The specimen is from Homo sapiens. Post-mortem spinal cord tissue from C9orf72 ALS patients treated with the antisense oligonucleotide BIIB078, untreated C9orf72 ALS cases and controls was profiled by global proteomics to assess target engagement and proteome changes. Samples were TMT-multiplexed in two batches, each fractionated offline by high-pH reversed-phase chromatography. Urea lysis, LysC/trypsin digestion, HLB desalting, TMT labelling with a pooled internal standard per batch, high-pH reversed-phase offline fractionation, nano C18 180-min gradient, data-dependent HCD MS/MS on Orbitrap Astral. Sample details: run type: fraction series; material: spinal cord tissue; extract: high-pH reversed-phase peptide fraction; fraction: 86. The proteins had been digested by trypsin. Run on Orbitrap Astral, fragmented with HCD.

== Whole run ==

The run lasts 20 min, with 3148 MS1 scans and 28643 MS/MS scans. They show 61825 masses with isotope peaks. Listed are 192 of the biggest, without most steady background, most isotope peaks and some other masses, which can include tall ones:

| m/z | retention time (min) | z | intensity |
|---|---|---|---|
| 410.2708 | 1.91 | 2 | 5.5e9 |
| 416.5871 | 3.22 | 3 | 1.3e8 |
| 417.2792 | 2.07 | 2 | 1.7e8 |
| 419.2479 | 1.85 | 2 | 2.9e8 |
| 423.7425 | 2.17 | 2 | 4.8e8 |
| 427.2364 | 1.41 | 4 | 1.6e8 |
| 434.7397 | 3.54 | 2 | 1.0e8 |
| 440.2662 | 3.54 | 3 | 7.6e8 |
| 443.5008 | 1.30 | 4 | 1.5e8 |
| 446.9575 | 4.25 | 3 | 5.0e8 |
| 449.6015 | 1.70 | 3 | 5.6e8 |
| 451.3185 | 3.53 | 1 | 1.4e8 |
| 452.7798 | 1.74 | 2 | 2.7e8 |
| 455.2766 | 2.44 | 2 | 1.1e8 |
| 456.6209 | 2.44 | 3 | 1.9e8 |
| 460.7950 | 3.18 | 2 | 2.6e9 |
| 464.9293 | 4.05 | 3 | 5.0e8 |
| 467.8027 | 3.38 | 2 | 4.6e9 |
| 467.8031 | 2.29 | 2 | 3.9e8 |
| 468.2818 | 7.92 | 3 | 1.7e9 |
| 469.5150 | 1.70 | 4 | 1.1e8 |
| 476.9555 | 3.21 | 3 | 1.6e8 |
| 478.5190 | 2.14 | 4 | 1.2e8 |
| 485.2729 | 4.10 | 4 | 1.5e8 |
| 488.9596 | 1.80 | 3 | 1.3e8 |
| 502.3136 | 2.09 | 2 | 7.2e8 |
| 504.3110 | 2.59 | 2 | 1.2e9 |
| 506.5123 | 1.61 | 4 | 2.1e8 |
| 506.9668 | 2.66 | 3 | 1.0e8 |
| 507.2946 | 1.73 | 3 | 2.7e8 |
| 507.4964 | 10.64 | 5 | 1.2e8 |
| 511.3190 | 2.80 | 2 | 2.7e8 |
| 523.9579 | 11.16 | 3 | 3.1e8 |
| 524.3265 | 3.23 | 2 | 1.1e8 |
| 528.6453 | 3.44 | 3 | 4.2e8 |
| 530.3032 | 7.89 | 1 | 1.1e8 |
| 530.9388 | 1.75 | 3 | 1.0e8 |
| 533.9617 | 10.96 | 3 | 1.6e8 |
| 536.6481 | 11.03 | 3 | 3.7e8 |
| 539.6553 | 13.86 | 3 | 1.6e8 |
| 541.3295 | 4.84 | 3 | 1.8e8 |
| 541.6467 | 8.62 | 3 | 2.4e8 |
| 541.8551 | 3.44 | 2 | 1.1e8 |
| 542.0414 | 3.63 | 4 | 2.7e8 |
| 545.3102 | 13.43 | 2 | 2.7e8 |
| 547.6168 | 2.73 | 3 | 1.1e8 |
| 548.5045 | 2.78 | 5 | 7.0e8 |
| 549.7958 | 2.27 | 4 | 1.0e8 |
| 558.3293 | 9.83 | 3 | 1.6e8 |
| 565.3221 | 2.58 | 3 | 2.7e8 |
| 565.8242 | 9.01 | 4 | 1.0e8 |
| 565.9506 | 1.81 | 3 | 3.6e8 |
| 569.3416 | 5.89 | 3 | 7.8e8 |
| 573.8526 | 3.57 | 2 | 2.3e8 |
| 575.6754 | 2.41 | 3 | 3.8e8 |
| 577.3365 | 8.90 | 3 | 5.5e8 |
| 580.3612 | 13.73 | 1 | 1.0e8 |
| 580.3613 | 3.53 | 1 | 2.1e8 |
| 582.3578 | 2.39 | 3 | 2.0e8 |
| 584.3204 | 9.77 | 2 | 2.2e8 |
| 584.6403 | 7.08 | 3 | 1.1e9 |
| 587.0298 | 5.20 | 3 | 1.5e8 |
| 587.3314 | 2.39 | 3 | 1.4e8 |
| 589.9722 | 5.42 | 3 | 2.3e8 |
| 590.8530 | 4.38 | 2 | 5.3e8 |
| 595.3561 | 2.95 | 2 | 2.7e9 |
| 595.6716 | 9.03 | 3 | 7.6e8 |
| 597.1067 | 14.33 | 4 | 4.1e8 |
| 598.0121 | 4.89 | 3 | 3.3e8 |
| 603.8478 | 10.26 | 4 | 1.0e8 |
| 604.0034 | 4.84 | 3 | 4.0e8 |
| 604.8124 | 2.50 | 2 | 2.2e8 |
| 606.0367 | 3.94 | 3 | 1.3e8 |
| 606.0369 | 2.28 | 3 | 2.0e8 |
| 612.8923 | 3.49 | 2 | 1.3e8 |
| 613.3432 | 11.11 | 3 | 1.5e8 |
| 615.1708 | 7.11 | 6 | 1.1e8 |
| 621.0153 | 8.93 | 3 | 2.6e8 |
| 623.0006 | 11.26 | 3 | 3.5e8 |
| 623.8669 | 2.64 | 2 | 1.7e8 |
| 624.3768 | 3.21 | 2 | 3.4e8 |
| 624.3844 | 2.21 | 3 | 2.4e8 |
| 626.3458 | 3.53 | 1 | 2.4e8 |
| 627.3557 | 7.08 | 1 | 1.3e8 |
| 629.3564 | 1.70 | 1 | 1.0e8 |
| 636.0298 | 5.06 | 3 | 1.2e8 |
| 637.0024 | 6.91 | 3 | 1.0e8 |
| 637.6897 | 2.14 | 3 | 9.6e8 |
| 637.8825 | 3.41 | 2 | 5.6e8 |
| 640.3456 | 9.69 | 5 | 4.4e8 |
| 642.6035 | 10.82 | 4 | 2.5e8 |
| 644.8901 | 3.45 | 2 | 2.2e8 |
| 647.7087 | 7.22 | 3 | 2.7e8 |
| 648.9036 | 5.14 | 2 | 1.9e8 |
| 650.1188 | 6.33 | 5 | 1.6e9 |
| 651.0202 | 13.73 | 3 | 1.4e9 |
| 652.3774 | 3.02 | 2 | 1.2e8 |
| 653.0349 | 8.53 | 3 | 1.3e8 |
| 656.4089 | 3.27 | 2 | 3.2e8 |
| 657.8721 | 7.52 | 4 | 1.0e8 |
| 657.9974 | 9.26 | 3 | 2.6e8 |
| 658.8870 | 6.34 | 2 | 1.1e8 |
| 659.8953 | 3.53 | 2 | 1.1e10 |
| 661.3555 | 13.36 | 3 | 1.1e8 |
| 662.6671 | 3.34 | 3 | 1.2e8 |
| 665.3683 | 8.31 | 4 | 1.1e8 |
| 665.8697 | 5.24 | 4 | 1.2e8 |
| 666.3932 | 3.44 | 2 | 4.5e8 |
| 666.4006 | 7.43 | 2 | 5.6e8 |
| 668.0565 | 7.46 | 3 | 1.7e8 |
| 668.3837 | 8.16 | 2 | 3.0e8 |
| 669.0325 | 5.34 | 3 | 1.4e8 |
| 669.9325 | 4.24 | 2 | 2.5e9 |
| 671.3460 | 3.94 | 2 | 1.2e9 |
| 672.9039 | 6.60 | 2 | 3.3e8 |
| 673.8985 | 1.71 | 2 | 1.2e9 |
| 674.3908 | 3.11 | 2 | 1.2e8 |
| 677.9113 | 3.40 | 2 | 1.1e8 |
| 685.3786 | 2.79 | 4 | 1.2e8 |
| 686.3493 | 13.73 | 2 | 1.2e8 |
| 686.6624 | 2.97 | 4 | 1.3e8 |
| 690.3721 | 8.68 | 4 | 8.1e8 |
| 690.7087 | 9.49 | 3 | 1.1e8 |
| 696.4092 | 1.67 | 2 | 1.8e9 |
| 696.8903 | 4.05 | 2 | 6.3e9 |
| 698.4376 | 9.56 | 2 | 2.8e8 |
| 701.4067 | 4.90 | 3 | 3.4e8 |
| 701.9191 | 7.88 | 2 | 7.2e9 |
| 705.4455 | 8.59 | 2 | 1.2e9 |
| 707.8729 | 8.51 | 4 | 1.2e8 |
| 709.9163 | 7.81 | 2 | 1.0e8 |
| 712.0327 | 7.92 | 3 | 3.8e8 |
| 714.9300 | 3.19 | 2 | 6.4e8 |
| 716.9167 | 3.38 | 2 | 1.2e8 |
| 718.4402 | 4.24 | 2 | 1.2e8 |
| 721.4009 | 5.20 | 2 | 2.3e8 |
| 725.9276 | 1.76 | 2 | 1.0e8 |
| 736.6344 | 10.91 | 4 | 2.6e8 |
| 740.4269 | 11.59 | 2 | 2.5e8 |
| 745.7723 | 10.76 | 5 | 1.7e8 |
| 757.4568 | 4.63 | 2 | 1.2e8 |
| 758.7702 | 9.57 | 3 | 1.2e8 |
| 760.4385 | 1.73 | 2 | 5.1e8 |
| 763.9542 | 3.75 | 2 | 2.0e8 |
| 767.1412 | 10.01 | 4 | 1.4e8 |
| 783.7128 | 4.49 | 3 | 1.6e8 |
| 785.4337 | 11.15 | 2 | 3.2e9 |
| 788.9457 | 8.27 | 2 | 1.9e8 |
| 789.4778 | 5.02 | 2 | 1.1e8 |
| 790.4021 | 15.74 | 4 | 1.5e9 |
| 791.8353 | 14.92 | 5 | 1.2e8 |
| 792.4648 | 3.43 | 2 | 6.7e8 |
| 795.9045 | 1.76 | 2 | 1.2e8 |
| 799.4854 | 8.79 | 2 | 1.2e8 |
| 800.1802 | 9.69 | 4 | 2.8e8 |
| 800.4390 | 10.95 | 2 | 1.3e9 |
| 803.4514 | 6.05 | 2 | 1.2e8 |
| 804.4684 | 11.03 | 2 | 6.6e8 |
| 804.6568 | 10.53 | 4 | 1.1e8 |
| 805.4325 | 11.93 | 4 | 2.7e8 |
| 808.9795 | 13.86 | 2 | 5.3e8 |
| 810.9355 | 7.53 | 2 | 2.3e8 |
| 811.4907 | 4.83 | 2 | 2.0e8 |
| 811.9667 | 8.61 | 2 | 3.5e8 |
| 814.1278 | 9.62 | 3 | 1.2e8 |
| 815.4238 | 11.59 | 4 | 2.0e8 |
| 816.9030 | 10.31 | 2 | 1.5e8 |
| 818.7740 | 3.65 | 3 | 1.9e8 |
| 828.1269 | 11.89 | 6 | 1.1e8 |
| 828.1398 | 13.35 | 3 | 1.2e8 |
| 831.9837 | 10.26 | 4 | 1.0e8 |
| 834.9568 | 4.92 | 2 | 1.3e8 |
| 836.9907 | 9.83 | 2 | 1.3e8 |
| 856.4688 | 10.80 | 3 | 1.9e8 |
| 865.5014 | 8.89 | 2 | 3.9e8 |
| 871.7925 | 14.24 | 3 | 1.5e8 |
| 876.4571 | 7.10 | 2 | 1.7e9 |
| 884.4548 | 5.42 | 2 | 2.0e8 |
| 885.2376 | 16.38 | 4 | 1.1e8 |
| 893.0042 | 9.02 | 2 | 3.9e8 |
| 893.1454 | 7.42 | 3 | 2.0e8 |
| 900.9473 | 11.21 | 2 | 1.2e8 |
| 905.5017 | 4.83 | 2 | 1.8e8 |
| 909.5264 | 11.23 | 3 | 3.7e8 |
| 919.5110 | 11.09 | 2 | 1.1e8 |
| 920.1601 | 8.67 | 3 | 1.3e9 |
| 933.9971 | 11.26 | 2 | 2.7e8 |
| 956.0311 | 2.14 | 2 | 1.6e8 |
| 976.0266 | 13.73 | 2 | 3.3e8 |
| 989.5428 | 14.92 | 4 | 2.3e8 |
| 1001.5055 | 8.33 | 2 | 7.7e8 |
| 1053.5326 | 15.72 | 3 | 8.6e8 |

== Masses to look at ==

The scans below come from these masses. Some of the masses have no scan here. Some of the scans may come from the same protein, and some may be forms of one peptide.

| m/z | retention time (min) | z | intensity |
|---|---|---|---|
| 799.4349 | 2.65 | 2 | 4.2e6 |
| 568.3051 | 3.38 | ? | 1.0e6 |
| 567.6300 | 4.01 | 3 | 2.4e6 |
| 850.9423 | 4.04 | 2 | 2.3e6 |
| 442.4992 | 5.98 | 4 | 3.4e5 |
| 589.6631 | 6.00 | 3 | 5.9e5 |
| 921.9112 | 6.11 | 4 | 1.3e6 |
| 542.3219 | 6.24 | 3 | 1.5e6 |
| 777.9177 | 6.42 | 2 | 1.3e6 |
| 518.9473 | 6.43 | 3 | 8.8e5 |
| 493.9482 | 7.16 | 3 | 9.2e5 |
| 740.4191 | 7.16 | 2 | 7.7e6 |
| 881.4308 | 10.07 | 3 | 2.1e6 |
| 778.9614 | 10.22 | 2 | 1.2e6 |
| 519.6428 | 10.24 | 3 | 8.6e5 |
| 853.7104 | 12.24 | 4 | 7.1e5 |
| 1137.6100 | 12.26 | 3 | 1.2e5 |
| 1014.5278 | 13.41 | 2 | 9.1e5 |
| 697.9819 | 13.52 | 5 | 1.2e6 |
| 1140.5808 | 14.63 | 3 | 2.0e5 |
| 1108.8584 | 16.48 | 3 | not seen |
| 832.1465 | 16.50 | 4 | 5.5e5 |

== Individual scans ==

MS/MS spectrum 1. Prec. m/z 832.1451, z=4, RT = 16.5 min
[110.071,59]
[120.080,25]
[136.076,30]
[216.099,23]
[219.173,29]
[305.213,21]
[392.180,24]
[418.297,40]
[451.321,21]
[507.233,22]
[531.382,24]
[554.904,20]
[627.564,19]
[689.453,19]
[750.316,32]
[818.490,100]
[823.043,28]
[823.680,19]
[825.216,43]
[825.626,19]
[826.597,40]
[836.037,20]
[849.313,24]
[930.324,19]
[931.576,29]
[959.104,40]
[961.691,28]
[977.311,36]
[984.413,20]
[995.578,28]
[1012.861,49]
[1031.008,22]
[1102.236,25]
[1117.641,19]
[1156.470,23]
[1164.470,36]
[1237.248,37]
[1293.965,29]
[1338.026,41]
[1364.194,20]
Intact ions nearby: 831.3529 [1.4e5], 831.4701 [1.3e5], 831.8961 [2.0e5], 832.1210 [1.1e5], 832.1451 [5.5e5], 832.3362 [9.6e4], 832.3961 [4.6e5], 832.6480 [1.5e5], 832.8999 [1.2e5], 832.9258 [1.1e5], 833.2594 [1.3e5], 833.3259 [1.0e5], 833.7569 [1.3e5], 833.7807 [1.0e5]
Call: [TMTpro]-LLASEIYDILQSSNMADGDSFNEMNSR picked at isotope +1 - 0.80; else [TMTpro]-LLASEIYDILQSSN[Deamidated]MADGDSFNEMNSR - 0.05
Deamidation and a 13C precursor both add about 1 Da.
From: Armadillo repeat-containing protein 1 (ARMC1, Q9NVT9)
Annotation for the leading candidate:
mz,ion
120.080,Imm-F
136.076,Imm-Y
305.213,intact tag
392.180,int(IYD)
418.297,b1
507.233,y4
531.382,b2
689.453,b4
750.316,y6
818.490,b5
931.576,b6
984.413,y8
1156.470,y10

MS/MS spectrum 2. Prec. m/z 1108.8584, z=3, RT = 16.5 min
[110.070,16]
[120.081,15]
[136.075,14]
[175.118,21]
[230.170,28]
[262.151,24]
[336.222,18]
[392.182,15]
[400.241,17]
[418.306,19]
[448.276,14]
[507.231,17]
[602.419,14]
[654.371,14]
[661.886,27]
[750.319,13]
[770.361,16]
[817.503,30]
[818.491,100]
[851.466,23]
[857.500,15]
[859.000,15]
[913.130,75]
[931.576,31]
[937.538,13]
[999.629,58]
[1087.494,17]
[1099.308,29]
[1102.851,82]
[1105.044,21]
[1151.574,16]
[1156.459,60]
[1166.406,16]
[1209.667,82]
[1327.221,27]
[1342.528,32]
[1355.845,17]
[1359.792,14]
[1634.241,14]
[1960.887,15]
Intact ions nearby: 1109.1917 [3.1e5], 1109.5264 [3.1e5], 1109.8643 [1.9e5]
Call: [TMTpro]-LLASEIYDILQSSNMADGDSFNEMNSR - 0.90
From: Armadillo repeat-containing protein 1 (ARMC1, Q9NVT9)
Annotation:
mz,ion
120.081,Imm-F
136.075,Imm-Y
175.118,y1
262.151,y2
392.182,int(IYD)
507.231,y4
602.419,b3
750.319,y6
818.491,b5
931.576,b6
1102.851,parent-H2O+++
1156.459,y10
1209.667,b8
1342.528,y12

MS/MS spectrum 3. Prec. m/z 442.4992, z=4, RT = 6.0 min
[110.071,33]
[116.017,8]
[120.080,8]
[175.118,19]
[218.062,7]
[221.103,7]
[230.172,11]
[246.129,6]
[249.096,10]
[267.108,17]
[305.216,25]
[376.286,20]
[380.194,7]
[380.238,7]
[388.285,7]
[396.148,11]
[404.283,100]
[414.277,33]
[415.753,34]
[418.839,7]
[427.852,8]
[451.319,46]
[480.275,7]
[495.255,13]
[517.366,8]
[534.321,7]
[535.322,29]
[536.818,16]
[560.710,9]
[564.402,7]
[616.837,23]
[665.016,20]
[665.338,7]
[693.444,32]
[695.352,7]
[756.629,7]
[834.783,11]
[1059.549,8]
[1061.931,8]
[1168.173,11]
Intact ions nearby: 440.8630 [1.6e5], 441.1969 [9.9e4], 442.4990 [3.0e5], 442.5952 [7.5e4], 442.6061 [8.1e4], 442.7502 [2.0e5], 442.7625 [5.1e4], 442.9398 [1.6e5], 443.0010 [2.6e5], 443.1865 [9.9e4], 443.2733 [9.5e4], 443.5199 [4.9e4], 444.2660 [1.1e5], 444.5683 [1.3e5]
Call: [TMTpro]-VMC[Carbamidomethyl]IEHEIK[TMTpro] - 0.99
From: Signal transducer and activator of transcription 1-alpha/beta (STAT1, P42224)
Annotation:
mz,ion
110.071,Imm-H
249.096,int(EH-H2O)
267.108,int(EH)
376.286,a1
380.194,int(IEH)
396.148,int(EHE)
404.283,b1
415.753,y4++
451.319,y1
480.275,y5++
535.322,b2
536.818,y6++
564.402,y2
616.837,y7++
693.444,y3
695.352,b3

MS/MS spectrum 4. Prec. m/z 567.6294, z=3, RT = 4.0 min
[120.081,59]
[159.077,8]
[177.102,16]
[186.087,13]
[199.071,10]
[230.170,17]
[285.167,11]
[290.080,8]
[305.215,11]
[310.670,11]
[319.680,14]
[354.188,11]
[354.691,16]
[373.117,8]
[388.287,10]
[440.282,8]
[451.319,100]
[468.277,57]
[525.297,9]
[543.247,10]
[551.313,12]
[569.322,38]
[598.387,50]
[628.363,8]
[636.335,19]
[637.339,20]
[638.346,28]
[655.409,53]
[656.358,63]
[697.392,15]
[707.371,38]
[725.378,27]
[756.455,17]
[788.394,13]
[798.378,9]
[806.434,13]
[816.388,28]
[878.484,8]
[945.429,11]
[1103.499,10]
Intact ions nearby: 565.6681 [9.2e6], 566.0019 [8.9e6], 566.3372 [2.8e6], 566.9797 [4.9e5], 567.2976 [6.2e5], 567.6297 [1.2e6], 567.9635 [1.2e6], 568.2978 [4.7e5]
Call: [TMTpro]-YTSC[Carbamidomethyl]ETGFK[TMTpro] - 0.99
From: Cytosolic purine 5'-nucleotidase (NT5C2, P49902)
Annotation:
mz,ion
120.081,Imm-F
159.077,int(TG)
290.080,int(C[Carbamidomethyl]E)
305.215,intact tag
440.282,a1
451.319,y1
468.277,b1
551.313,b2-H2O
569.322,b2
598.387,y2
628.363,a3
638.346,b3-H2O
655.409,y3
656.358,b3
756.455,y4
788.394,a4
798.378,b4-H2O
816.388,b4
945.429,b5
1103.499,b7

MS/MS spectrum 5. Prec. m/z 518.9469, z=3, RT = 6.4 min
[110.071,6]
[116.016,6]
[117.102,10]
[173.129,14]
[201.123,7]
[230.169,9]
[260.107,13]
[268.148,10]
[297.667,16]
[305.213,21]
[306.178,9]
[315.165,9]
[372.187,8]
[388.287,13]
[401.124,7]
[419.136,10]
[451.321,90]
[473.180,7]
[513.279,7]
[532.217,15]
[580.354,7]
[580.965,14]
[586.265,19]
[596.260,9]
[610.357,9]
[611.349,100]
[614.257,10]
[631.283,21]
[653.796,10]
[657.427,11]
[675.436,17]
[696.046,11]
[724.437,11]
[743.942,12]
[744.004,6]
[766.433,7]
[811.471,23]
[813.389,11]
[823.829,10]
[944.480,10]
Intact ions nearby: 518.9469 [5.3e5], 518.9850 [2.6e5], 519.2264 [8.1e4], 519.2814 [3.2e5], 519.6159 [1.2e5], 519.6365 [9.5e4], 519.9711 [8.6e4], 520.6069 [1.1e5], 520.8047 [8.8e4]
Call: VC[Carbamidomethyl]GSNLLSIC[Carbamidomethyl]K[TMTpro] - 0.99
From: Myelin proteolipid protein (PLP1, P60201)
Annotation:
mz,ion
173.129,int(LS-CO)
201.123,int(LS)
260.107,b2
297.667,y2-NH3++
305.213,intact tag
306.178,y2++
315.165,int(SNL)
372.187,int(GSNL)
419.136,int(C[Carbamidomethyl]GSN)
451.321,y1
513.279,parent-NH3+++
611.349,y2
614.257,b6-NH3
631.283,b6
724.437,y3
811.471,y4
813.389,b8-H2O
944.480,b9

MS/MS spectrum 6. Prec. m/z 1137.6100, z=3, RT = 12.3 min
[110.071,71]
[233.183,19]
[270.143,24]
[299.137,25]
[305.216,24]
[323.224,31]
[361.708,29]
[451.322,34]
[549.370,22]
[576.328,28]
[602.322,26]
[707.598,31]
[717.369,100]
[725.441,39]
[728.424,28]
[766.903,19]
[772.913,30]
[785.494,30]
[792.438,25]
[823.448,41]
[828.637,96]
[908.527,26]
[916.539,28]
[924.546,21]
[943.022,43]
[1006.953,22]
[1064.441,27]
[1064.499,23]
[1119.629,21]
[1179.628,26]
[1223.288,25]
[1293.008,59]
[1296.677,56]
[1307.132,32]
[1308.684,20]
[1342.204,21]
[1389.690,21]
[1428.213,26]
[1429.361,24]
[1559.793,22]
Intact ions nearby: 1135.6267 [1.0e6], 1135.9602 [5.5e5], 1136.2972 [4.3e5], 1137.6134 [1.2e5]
Call: [TMTpro]-LVQSTDGYAGHVIIETVAPNSPAAIADLQR - 0.60
From: PDZ domain-containing protein 8 (PDZD8, Q8NEN9), if the peptide is right
Annotation:
mz,ion
110.071,Imm-H
299.137,int(PNS)
305.216,intact tag
602.322,y5
717.369,b11++
766.903,b12++
823.448,b13++
1296.677,b10

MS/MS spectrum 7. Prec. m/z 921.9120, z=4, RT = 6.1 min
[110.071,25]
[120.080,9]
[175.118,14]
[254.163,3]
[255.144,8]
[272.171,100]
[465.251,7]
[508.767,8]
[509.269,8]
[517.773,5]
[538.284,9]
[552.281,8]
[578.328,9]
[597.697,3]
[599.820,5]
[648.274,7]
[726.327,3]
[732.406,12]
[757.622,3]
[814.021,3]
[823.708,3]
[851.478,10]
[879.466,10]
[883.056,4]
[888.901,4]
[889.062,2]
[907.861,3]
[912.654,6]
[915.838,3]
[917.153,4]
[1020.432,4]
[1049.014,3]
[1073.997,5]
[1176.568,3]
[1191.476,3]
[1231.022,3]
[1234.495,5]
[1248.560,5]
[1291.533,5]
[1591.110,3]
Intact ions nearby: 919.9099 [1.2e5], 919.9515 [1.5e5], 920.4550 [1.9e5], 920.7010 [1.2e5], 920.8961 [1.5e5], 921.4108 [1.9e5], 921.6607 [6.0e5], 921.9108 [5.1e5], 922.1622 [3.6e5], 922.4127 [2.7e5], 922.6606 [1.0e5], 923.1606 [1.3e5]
Call: [TMTpro]-C[Carbamidomethyl]LPGFHSLSEGGC[Carbamidomethyl]RPC[Carbamidomethyl]TC[Carbamidomethyl]NPAGSLDTC[Carbamidomethyl]DPR picked at isotope +2 - 0.90
From: Laminin subunit gamma-3 (LAMC3, Q9Y6N6)
Annotation:
mz,ion
110.071,Imm-H
120.080,Imm-F
175.118,y1
255.144,y2-NH3
272.171,y2
465.251,b1
508.767,b6++
509.269,b6++ 13C
552.281,b7++
578.328,b2
599.820,b8-H2O++
648.274,y5
732.406,b4
851.478,a5
879.466,b5
917.153,parent-NH3++++
1020.432,y9

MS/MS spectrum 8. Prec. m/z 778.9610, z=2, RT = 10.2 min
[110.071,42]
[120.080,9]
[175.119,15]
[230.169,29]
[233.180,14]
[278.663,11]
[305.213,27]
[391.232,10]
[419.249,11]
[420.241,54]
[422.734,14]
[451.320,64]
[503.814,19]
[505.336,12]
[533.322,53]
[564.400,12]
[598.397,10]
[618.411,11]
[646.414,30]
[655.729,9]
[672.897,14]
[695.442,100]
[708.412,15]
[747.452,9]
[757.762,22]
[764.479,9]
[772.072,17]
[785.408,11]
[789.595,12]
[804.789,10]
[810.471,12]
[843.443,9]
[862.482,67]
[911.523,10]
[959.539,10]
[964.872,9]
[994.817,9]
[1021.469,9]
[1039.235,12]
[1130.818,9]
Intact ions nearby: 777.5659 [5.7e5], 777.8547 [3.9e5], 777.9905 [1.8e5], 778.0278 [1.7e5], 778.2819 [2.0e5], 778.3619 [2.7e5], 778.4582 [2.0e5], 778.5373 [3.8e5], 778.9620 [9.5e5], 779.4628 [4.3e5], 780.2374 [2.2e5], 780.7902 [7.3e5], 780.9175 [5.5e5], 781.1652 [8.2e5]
Call: [TMTpro]-DIITDPFK[TMTpro] - 0.99
From: Arsenite methyltransferase (AS3MT, Q9HBK9)
Annotation:
mz,ion
120.080,Imm-F
305.213,intact tag
420.241,b1
451.320,y1
505.336,a2
533.322,b2
598.397,y2
618.411,a3
646.414,b3
695.442,y3
747.452,b4
810.471,y4
862.482,b5
911.523,y5
959.539,b6

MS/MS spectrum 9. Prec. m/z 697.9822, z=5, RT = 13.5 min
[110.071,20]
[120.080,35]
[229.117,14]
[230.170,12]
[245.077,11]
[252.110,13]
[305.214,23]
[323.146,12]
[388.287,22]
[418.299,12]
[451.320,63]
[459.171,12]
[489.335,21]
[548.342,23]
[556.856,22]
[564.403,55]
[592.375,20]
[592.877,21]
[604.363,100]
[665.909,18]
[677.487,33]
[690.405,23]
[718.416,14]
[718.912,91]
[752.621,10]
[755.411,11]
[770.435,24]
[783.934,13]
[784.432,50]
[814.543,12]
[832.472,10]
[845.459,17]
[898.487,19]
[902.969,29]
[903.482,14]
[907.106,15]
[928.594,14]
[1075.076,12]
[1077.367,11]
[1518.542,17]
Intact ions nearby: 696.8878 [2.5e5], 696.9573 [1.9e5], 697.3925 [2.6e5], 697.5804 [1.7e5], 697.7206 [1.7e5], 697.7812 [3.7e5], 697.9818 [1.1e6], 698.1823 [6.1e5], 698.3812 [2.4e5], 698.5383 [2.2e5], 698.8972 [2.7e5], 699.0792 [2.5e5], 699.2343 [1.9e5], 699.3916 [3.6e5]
Call: [TMTpro]-LADIDK[TMTpro]DGMLDDDEFALANHLIK[TMTpro] picked at isotope +1 - 0.99
From: EH domain-containing protein 3 (EHD3, Q9NZN3)
Annotation:
mz,ion
110.071,Imm-H
120.080,Imm-F
229.117,int(DI)
245.077,int(DE)
252.110,int(NH)
305.214,intact tag
323.146,int(ANH)
418.299,b1
451.320,y1
459.171,int(LDDD)
489.335,b2
548.342,y7-NH3++
556.856,y7++
564.403,y2
592.375,y8++
592.877,y8++ 13C
604.363,b3
665.909,y9++
677.487,y3
690.405,b7++
718.912,b8++
784.432,b9++
814.543,y4
832.472,b5
845.459,y12++
898.487,b11++
902.969,y13++
928.594,y5

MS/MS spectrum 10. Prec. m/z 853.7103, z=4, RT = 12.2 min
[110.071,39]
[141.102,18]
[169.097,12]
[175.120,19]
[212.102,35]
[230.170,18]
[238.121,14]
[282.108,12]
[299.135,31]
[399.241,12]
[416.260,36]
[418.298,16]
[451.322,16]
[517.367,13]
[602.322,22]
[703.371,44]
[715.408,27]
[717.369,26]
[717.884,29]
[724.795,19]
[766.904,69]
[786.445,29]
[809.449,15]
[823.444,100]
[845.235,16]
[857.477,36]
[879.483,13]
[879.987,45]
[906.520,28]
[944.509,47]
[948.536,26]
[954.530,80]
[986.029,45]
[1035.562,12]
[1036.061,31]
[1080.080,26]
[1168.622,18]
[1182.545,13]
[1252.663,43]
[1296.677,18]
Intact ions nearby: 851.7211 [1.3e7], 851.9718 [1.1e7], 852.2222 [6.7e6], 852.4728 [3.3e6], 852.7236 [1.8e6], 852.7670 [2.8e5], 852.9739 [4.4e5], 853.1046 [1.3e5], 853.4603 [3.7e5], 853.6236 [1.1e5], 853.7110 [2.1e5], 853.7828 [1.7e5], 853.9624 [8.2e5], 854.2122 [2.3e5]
Call: [TMTpro]-LVQSTDGYAGHVIIETVAPNSPAAIADLQR picked at isotope +1 - 0.99
From: PDZ domain-containing protein 8 (PDZD8, Q8NEN9)
Annotation:
mz,ion
110.071,Imm-H
141.102,int(AP-CO)
169.097,int(AP)
175.120,y1
212.102,int(PN)
299.135,int(PNS)
416.260,y3
418.298,b1
517.367,b2
602.322,y5
703.371,y14-NH3++
715.408,y6
717.369,b11++
766.904,b12++
786.445,y7
823.444,b13++
857.477,y8
879.987,b14++
944.509,b15++
948.536,b6
954.530,y9
986.029,b16-H2O++
1035.562,b17-H2O++
1036.061,b17-NH3++
1080.080,b18++
1168.622,b8
1252.663,y12
1296.677,b10

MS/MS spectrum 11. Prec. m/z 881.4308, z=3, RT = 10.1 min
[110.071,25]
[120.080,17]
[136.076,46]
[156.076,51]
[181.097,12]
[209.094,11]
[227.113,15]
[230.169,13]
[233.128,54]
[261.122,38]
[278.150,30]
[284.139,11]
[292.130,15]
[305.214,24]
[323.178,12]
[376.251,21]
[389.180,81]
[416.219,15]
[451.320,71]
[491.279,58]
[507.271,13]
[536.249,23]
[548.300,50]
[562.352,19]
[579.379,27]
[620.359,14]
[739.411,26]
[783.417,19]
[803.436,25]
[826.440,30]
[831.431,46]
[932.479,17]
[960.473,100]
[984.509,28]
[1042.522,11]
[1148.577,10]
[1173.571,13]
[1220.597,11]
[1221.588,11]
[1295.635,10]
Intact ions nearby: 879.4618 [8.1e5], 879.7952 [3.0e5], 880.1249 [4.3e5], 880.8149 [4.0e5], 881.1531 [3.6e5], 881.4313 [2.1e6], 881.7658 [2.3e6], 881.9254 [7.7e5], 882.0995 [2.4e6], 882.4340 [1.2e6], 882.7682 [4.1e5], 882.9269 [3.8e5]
Call: [TMTpro]-ADGPWEPYQFYSASC[Carbamidomethyl]QK[TMTpro] - 0.99
From: Laminin subunit gamma-3 (LAMC3, Q9Y6N6)
Annotation:
mz,ion
120.080,Imm-F
136.076,Imm-Y
233.128,int(PY-CO)
261.122,int(PY)
284.139,int(PW)
292.130,int(YQ)
305.214,intact tag
376.251,b1
389.180,int(PYQ)
451.320,y1
491.279,b2
536.249,int(PYQF)
548.300,b3
562.352,y2-NH3
579.379,y2
739.411,y3
803.436,a5
826.440,y4
831.431,b5
932.479,a6
960.473,b6
984.509,y6
1220.597,b8

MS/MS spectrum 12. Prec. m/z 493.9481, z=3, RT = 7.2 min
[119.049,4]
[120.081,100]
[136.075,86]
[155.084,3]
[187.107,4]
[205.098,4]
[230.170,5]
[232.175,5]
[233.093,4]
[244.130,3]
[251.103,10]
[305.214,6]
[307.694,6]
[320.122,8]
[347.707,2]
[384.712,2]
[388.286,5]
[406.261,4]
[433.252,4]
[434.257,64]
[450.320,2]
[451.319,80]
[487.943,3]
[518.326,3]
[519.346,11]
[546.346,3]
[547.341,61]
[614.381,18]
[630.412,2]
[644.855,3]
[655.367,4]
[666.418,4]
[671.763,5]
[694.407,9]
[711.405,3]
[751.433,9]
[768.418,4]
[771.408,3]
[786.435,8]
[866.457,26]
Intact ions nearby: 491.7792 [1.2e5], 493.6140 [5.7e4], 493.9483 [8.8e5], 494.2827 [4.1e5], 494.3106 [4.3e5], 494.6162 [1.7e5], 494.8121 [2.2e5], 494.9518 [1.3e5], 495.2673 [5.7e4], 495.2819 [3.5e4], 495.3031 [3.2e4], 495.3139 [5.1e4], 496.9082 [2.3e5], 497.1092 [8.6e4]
Call: [TMTpro]-Q[Deamidated]IFGDYK[TMTpro] - 0.99
From: Myelin proteolipid protein (PLP1, P60201)
Annotation:
mz,ion
120.081,Imm-F
136.075,Imm-Y
205.098,int(FG)
305.214,intact tag
307.694,y2++
320.122,int(FGD)
384.712,y4-H2O++
406.261,a1
434.257,b1
451.319,y1
487.943,parent-H2O+++
519.346,a2
547.341,b2
614.381,y2
666.418,a3
694.407,b3
711.405,y3-H2O
751.433,b4
768.418,y4-H2O
786.435,y4
866.457,b5

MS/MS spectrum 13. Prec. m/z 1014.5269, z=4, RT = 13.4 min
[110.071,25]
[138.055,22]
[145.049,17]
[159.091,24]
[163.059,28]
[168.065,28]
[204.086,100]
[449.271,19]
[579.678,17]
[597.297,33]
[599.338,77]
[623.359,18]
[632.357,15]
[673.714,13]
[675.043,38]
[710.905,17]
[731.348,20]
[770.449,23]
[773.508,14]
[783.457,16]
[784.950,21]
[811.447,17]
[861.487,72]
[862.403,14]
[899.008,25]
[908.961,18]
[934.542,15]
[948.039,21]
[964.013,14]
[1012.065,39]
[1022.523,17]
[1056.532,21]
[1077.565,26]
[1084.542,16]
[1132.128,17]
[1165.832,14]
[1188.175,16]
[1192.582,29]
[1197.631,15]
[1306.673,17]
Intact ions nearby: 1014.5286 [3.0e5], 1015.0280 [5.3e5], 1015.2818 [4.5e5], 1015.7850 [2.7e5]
Call: [TMTpro]-K[TMTpro]TVC[Carbamidomethyl]IYGHLDVQPAALEDGWDSEPFTLVER picked at isotope +1 - 0.60
From: Cytosolic non-specific dipeptidase (CNDP2, Q96KP4), if the peptide is right
Annotation:
mz,ion
110.071,Imm-H
159.091,Imm-W
599.338,b10+++
632.357,b11+++
675.043,b12+++
861.487,y7
948.039,b11++
1012.065,b12++
1077.565,y9
1188.175,b16++
1192.582,y10

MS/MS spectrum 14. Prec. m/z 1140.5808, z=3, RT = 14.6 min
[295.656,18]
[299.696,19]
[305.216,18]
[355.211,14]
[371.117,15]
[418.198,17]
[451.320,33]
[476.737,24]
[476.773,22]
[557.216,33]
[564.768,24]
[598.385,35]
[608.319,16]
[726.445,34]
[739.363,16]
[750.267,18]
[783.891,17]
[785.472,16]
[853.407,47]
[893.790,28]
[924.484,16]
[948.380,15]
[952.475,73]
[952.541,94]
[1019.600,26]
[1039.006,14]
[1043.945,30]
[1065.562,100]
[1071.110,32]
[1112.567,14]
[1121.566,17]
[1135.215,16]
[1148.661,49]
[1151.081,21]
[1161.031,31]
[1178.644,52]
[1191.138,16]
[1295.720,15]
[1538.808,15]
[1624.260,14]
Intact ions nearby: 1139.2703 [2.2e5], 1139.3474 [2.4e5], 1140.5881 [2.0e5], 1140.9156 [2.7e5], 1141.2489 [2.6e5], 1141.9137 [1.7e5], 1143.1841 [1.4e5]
Call: [TMTpro]-SSEMNVLIPTEGGDFNEFPVPEQFK[TMTpro] - 0.99
From: Adenylyl cyclase-associated protein 1 (CAP1, Q01518)
Annotation:
mz,ion
299.696,y2++
305.216,intact tag
355.211,y3-NH3++
451.320,y1
476.773,y5++
557.216,int(PTEGGD)
598.385,y2
608.319,b3
726.445,y3
739.363,b4
853.407,b5
952.475,b6
952.541,y5
1065.562,b7
1112.567,y17-H2O++
1121.566,y17++
1148.661,y7
1178.644,b8
1295.720,y8
1538.808,y10

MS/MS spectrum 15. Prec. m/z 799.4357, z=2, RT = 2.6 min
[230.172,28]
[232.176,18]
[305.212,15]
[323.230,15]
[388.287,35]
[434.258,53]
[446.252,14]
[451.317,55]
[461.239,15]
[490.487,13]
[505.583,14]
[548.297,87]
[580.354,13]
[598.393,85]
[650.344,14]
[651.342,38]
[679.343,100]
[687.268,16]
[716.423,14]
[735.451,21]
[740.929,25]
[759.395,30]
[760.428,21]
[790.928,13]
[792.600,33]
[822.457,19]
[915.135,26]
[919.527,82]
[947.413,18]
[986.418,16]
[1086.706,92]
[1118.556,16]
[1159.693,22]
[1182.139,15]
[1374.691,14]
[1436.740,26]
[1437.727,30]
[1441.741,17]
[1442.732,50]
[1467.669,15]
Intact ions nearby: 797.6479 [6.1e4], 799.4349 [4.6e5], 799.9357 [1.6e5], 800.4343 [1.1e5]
Call: [TMTpro]-ENMPSHFK[TMTpro] - 0.99
From: Phosphatidylinositol 5-phosphate 4-kinase type-2 alpha (PIP4K2A, P48426)
Annotation:
mz,ion
434.258,b1
451.317,y1
548.297,b2
598.393,y2
651.342,a3
679.343,b3
735.451,y3
790.928,parent-NH3++
919.527,y5

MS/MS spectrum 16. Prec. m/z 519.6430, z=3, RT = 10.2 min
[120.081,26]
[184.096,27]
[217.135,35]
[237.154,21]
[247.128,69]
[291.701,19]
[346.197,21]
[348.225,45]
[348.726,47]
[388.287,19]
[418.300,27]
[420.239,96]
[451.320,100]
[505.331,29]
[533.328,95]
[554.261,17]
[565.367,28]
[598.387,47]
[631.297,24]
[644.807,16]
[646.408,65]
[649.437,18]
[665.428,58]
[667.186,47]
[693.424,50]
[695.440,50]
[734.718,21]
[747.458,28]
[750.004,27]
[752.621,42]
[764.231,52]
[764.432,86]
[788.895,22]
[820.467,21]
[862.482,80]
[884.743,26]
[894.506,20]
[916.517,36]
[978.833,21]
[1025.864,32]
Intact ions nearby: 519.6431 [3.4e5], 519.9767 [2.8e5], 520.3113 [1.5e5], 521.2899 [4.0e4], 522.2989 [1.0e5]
Same neutral mass as scan 8, at another charge and at about the same time. Shared peaks include scan 8's b1, b2, b3, b4, b5, y1, y2 and y3.
Call: [TMTpro]-DIITDPFK[TMTpro] - 0.99
From: Arsenite methyltransferase (AS3MT, Q9HBK9)
Annotation:
mz,ion
120.081,Imm-F
348.225,y3++
420.239,b1
451.320,y1
505.331,a2
533.328,b2
598.387,y2
646.408,b3
695.440,y3
747.458,b4
862.482,b5

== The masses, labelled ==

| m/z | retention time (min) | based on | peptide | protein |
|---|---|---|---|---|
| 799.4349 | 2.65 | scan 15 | [TMTpro]-ENMPSHFK[TMTpro] | PIP4K2A |
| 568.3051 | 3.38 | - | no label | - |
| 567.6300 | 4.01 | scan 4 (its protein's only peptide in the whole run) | [TMTpro]-YTSC[Carbamidomethyl]ETGFK[TMTpro] | NT5C2 (rests on one peptide) |
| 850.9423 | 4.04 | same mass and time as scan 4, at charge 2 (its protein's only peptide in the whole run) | [TMTpro]-YTSC[Carbamidomethyl]ETGFK[TMTpro] | NT5C2 (rests on one peptide) |
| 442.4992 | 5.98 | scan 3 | [TMTpro]-VMC[Carbamidomethyl]IEHEIK[TMTpro] | STAT1 |
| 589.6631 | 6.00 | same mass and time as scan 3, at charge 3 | [TMTpro]-VMC[Carbamidomethyl]IEHEIK[TMTpro] | STAT1 |
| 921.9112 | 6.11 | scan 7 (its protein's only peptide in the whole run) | [TMTpro]-C[Carbamidomethyl]LPGFHSLSEGGC[Carbamidomethyl]RPC[Carbamidomethyl]TC[Carbamidomethyl]NPAGSLDTC[Carbamidomethyl]DPR picked at isotope +2 | LAMC3 (rests on one peptide) |
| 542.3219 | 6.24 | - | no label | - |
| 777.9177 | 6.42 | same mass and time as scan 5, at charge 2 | VC[Carbamidomethyl]GSNLLSIC[Carbamidomethyl]K[TMTpro] | PLP1 |
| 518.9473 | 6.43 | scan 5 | VC[Carbamidomethyl]GSNLLSIC[Carbamidomethyl]K[TMTpro] | PLP1 |
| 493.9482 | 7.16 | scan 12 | [TMTpro]-Q[Deamidated]IFGDYK[TMTpro] | PLP1 |
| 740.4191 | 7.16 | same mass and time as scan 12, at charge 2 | [TMTpro]-Q[Deamidated]IFGDYK[TMTpro] | PLP1 |
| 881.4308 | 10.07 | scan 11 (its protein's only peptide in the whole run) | [TMTpro]-ADGPWEPYQFYSASC[Carbamidomethyl]QK[TMTpro] | LAMC3 (rests on one peptide) |
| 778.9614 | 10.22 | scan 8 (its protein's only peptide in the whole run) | [TMTpro]-DIITDPFK[TMTpro] | AS3MT (rests on one peptide) |
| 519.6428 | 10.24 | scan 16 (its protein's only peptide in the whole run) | [TMTpro]-DIITDPFK[TMTpro] | AS3MT (rests on one peptide) |
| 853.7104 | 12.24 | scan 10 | [TMTpro]-LVQSTDGYAGHVIIETVAPNSPAAIADLQR picked at isotope +1 | PDZD8 |
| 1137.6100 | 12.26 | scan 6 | [TMTpro]-LVQSTDGYAGHVIIETVAPNSPAAIADLQR (uncertain) | PDZD8, if the peptide is right |
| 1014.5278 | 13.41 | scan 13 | [TMTpro]-K[TMTpro]TVC[Carbamidomethyl]IYGHLDVQPAALEDGWDSEPFTLVER picked at isotope +1 (uncertain) | CNDP2, if the peptide is right |
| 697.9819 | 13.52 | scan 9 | [TMTpro]-LADIDK[TMTpro]DGMLDDDEFALANHLIK[TMTpro] picked at isotope +1 | EHD3 |
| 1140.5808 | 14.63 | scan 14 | [TMTpro]-SSEMNVLIPTEGGDFNEFPVPEQFK[TMTpro] | CAP1 |
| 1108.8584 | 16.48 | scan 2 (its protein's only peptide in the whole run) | [TMTpro]-LLASEIYDILQSSNMADGDSFNEMNSR | ARMC1 (rests on one peptide) |
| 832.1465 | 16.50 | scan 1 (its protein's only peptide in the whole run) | [TMTpro]-LLASEIYDILQSSNMADGDSFNEMNSR picked at isotope +1 (uncertain) | ARMC1 (rests on one peptide) |

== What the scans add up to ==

- Scans 5 and 12: 2 peptides of Myelin proteolipid protein (PLP1, P60201). These scans cover residues 99-105 and 219-229 of its 277 residues.
- Scans 7 and 11: 2 peptides of Laminin subunit gamma-3 (LAMC3, Q9Y6N6). These scans cover residues 153-169 and 415-444 of its 1575 residues.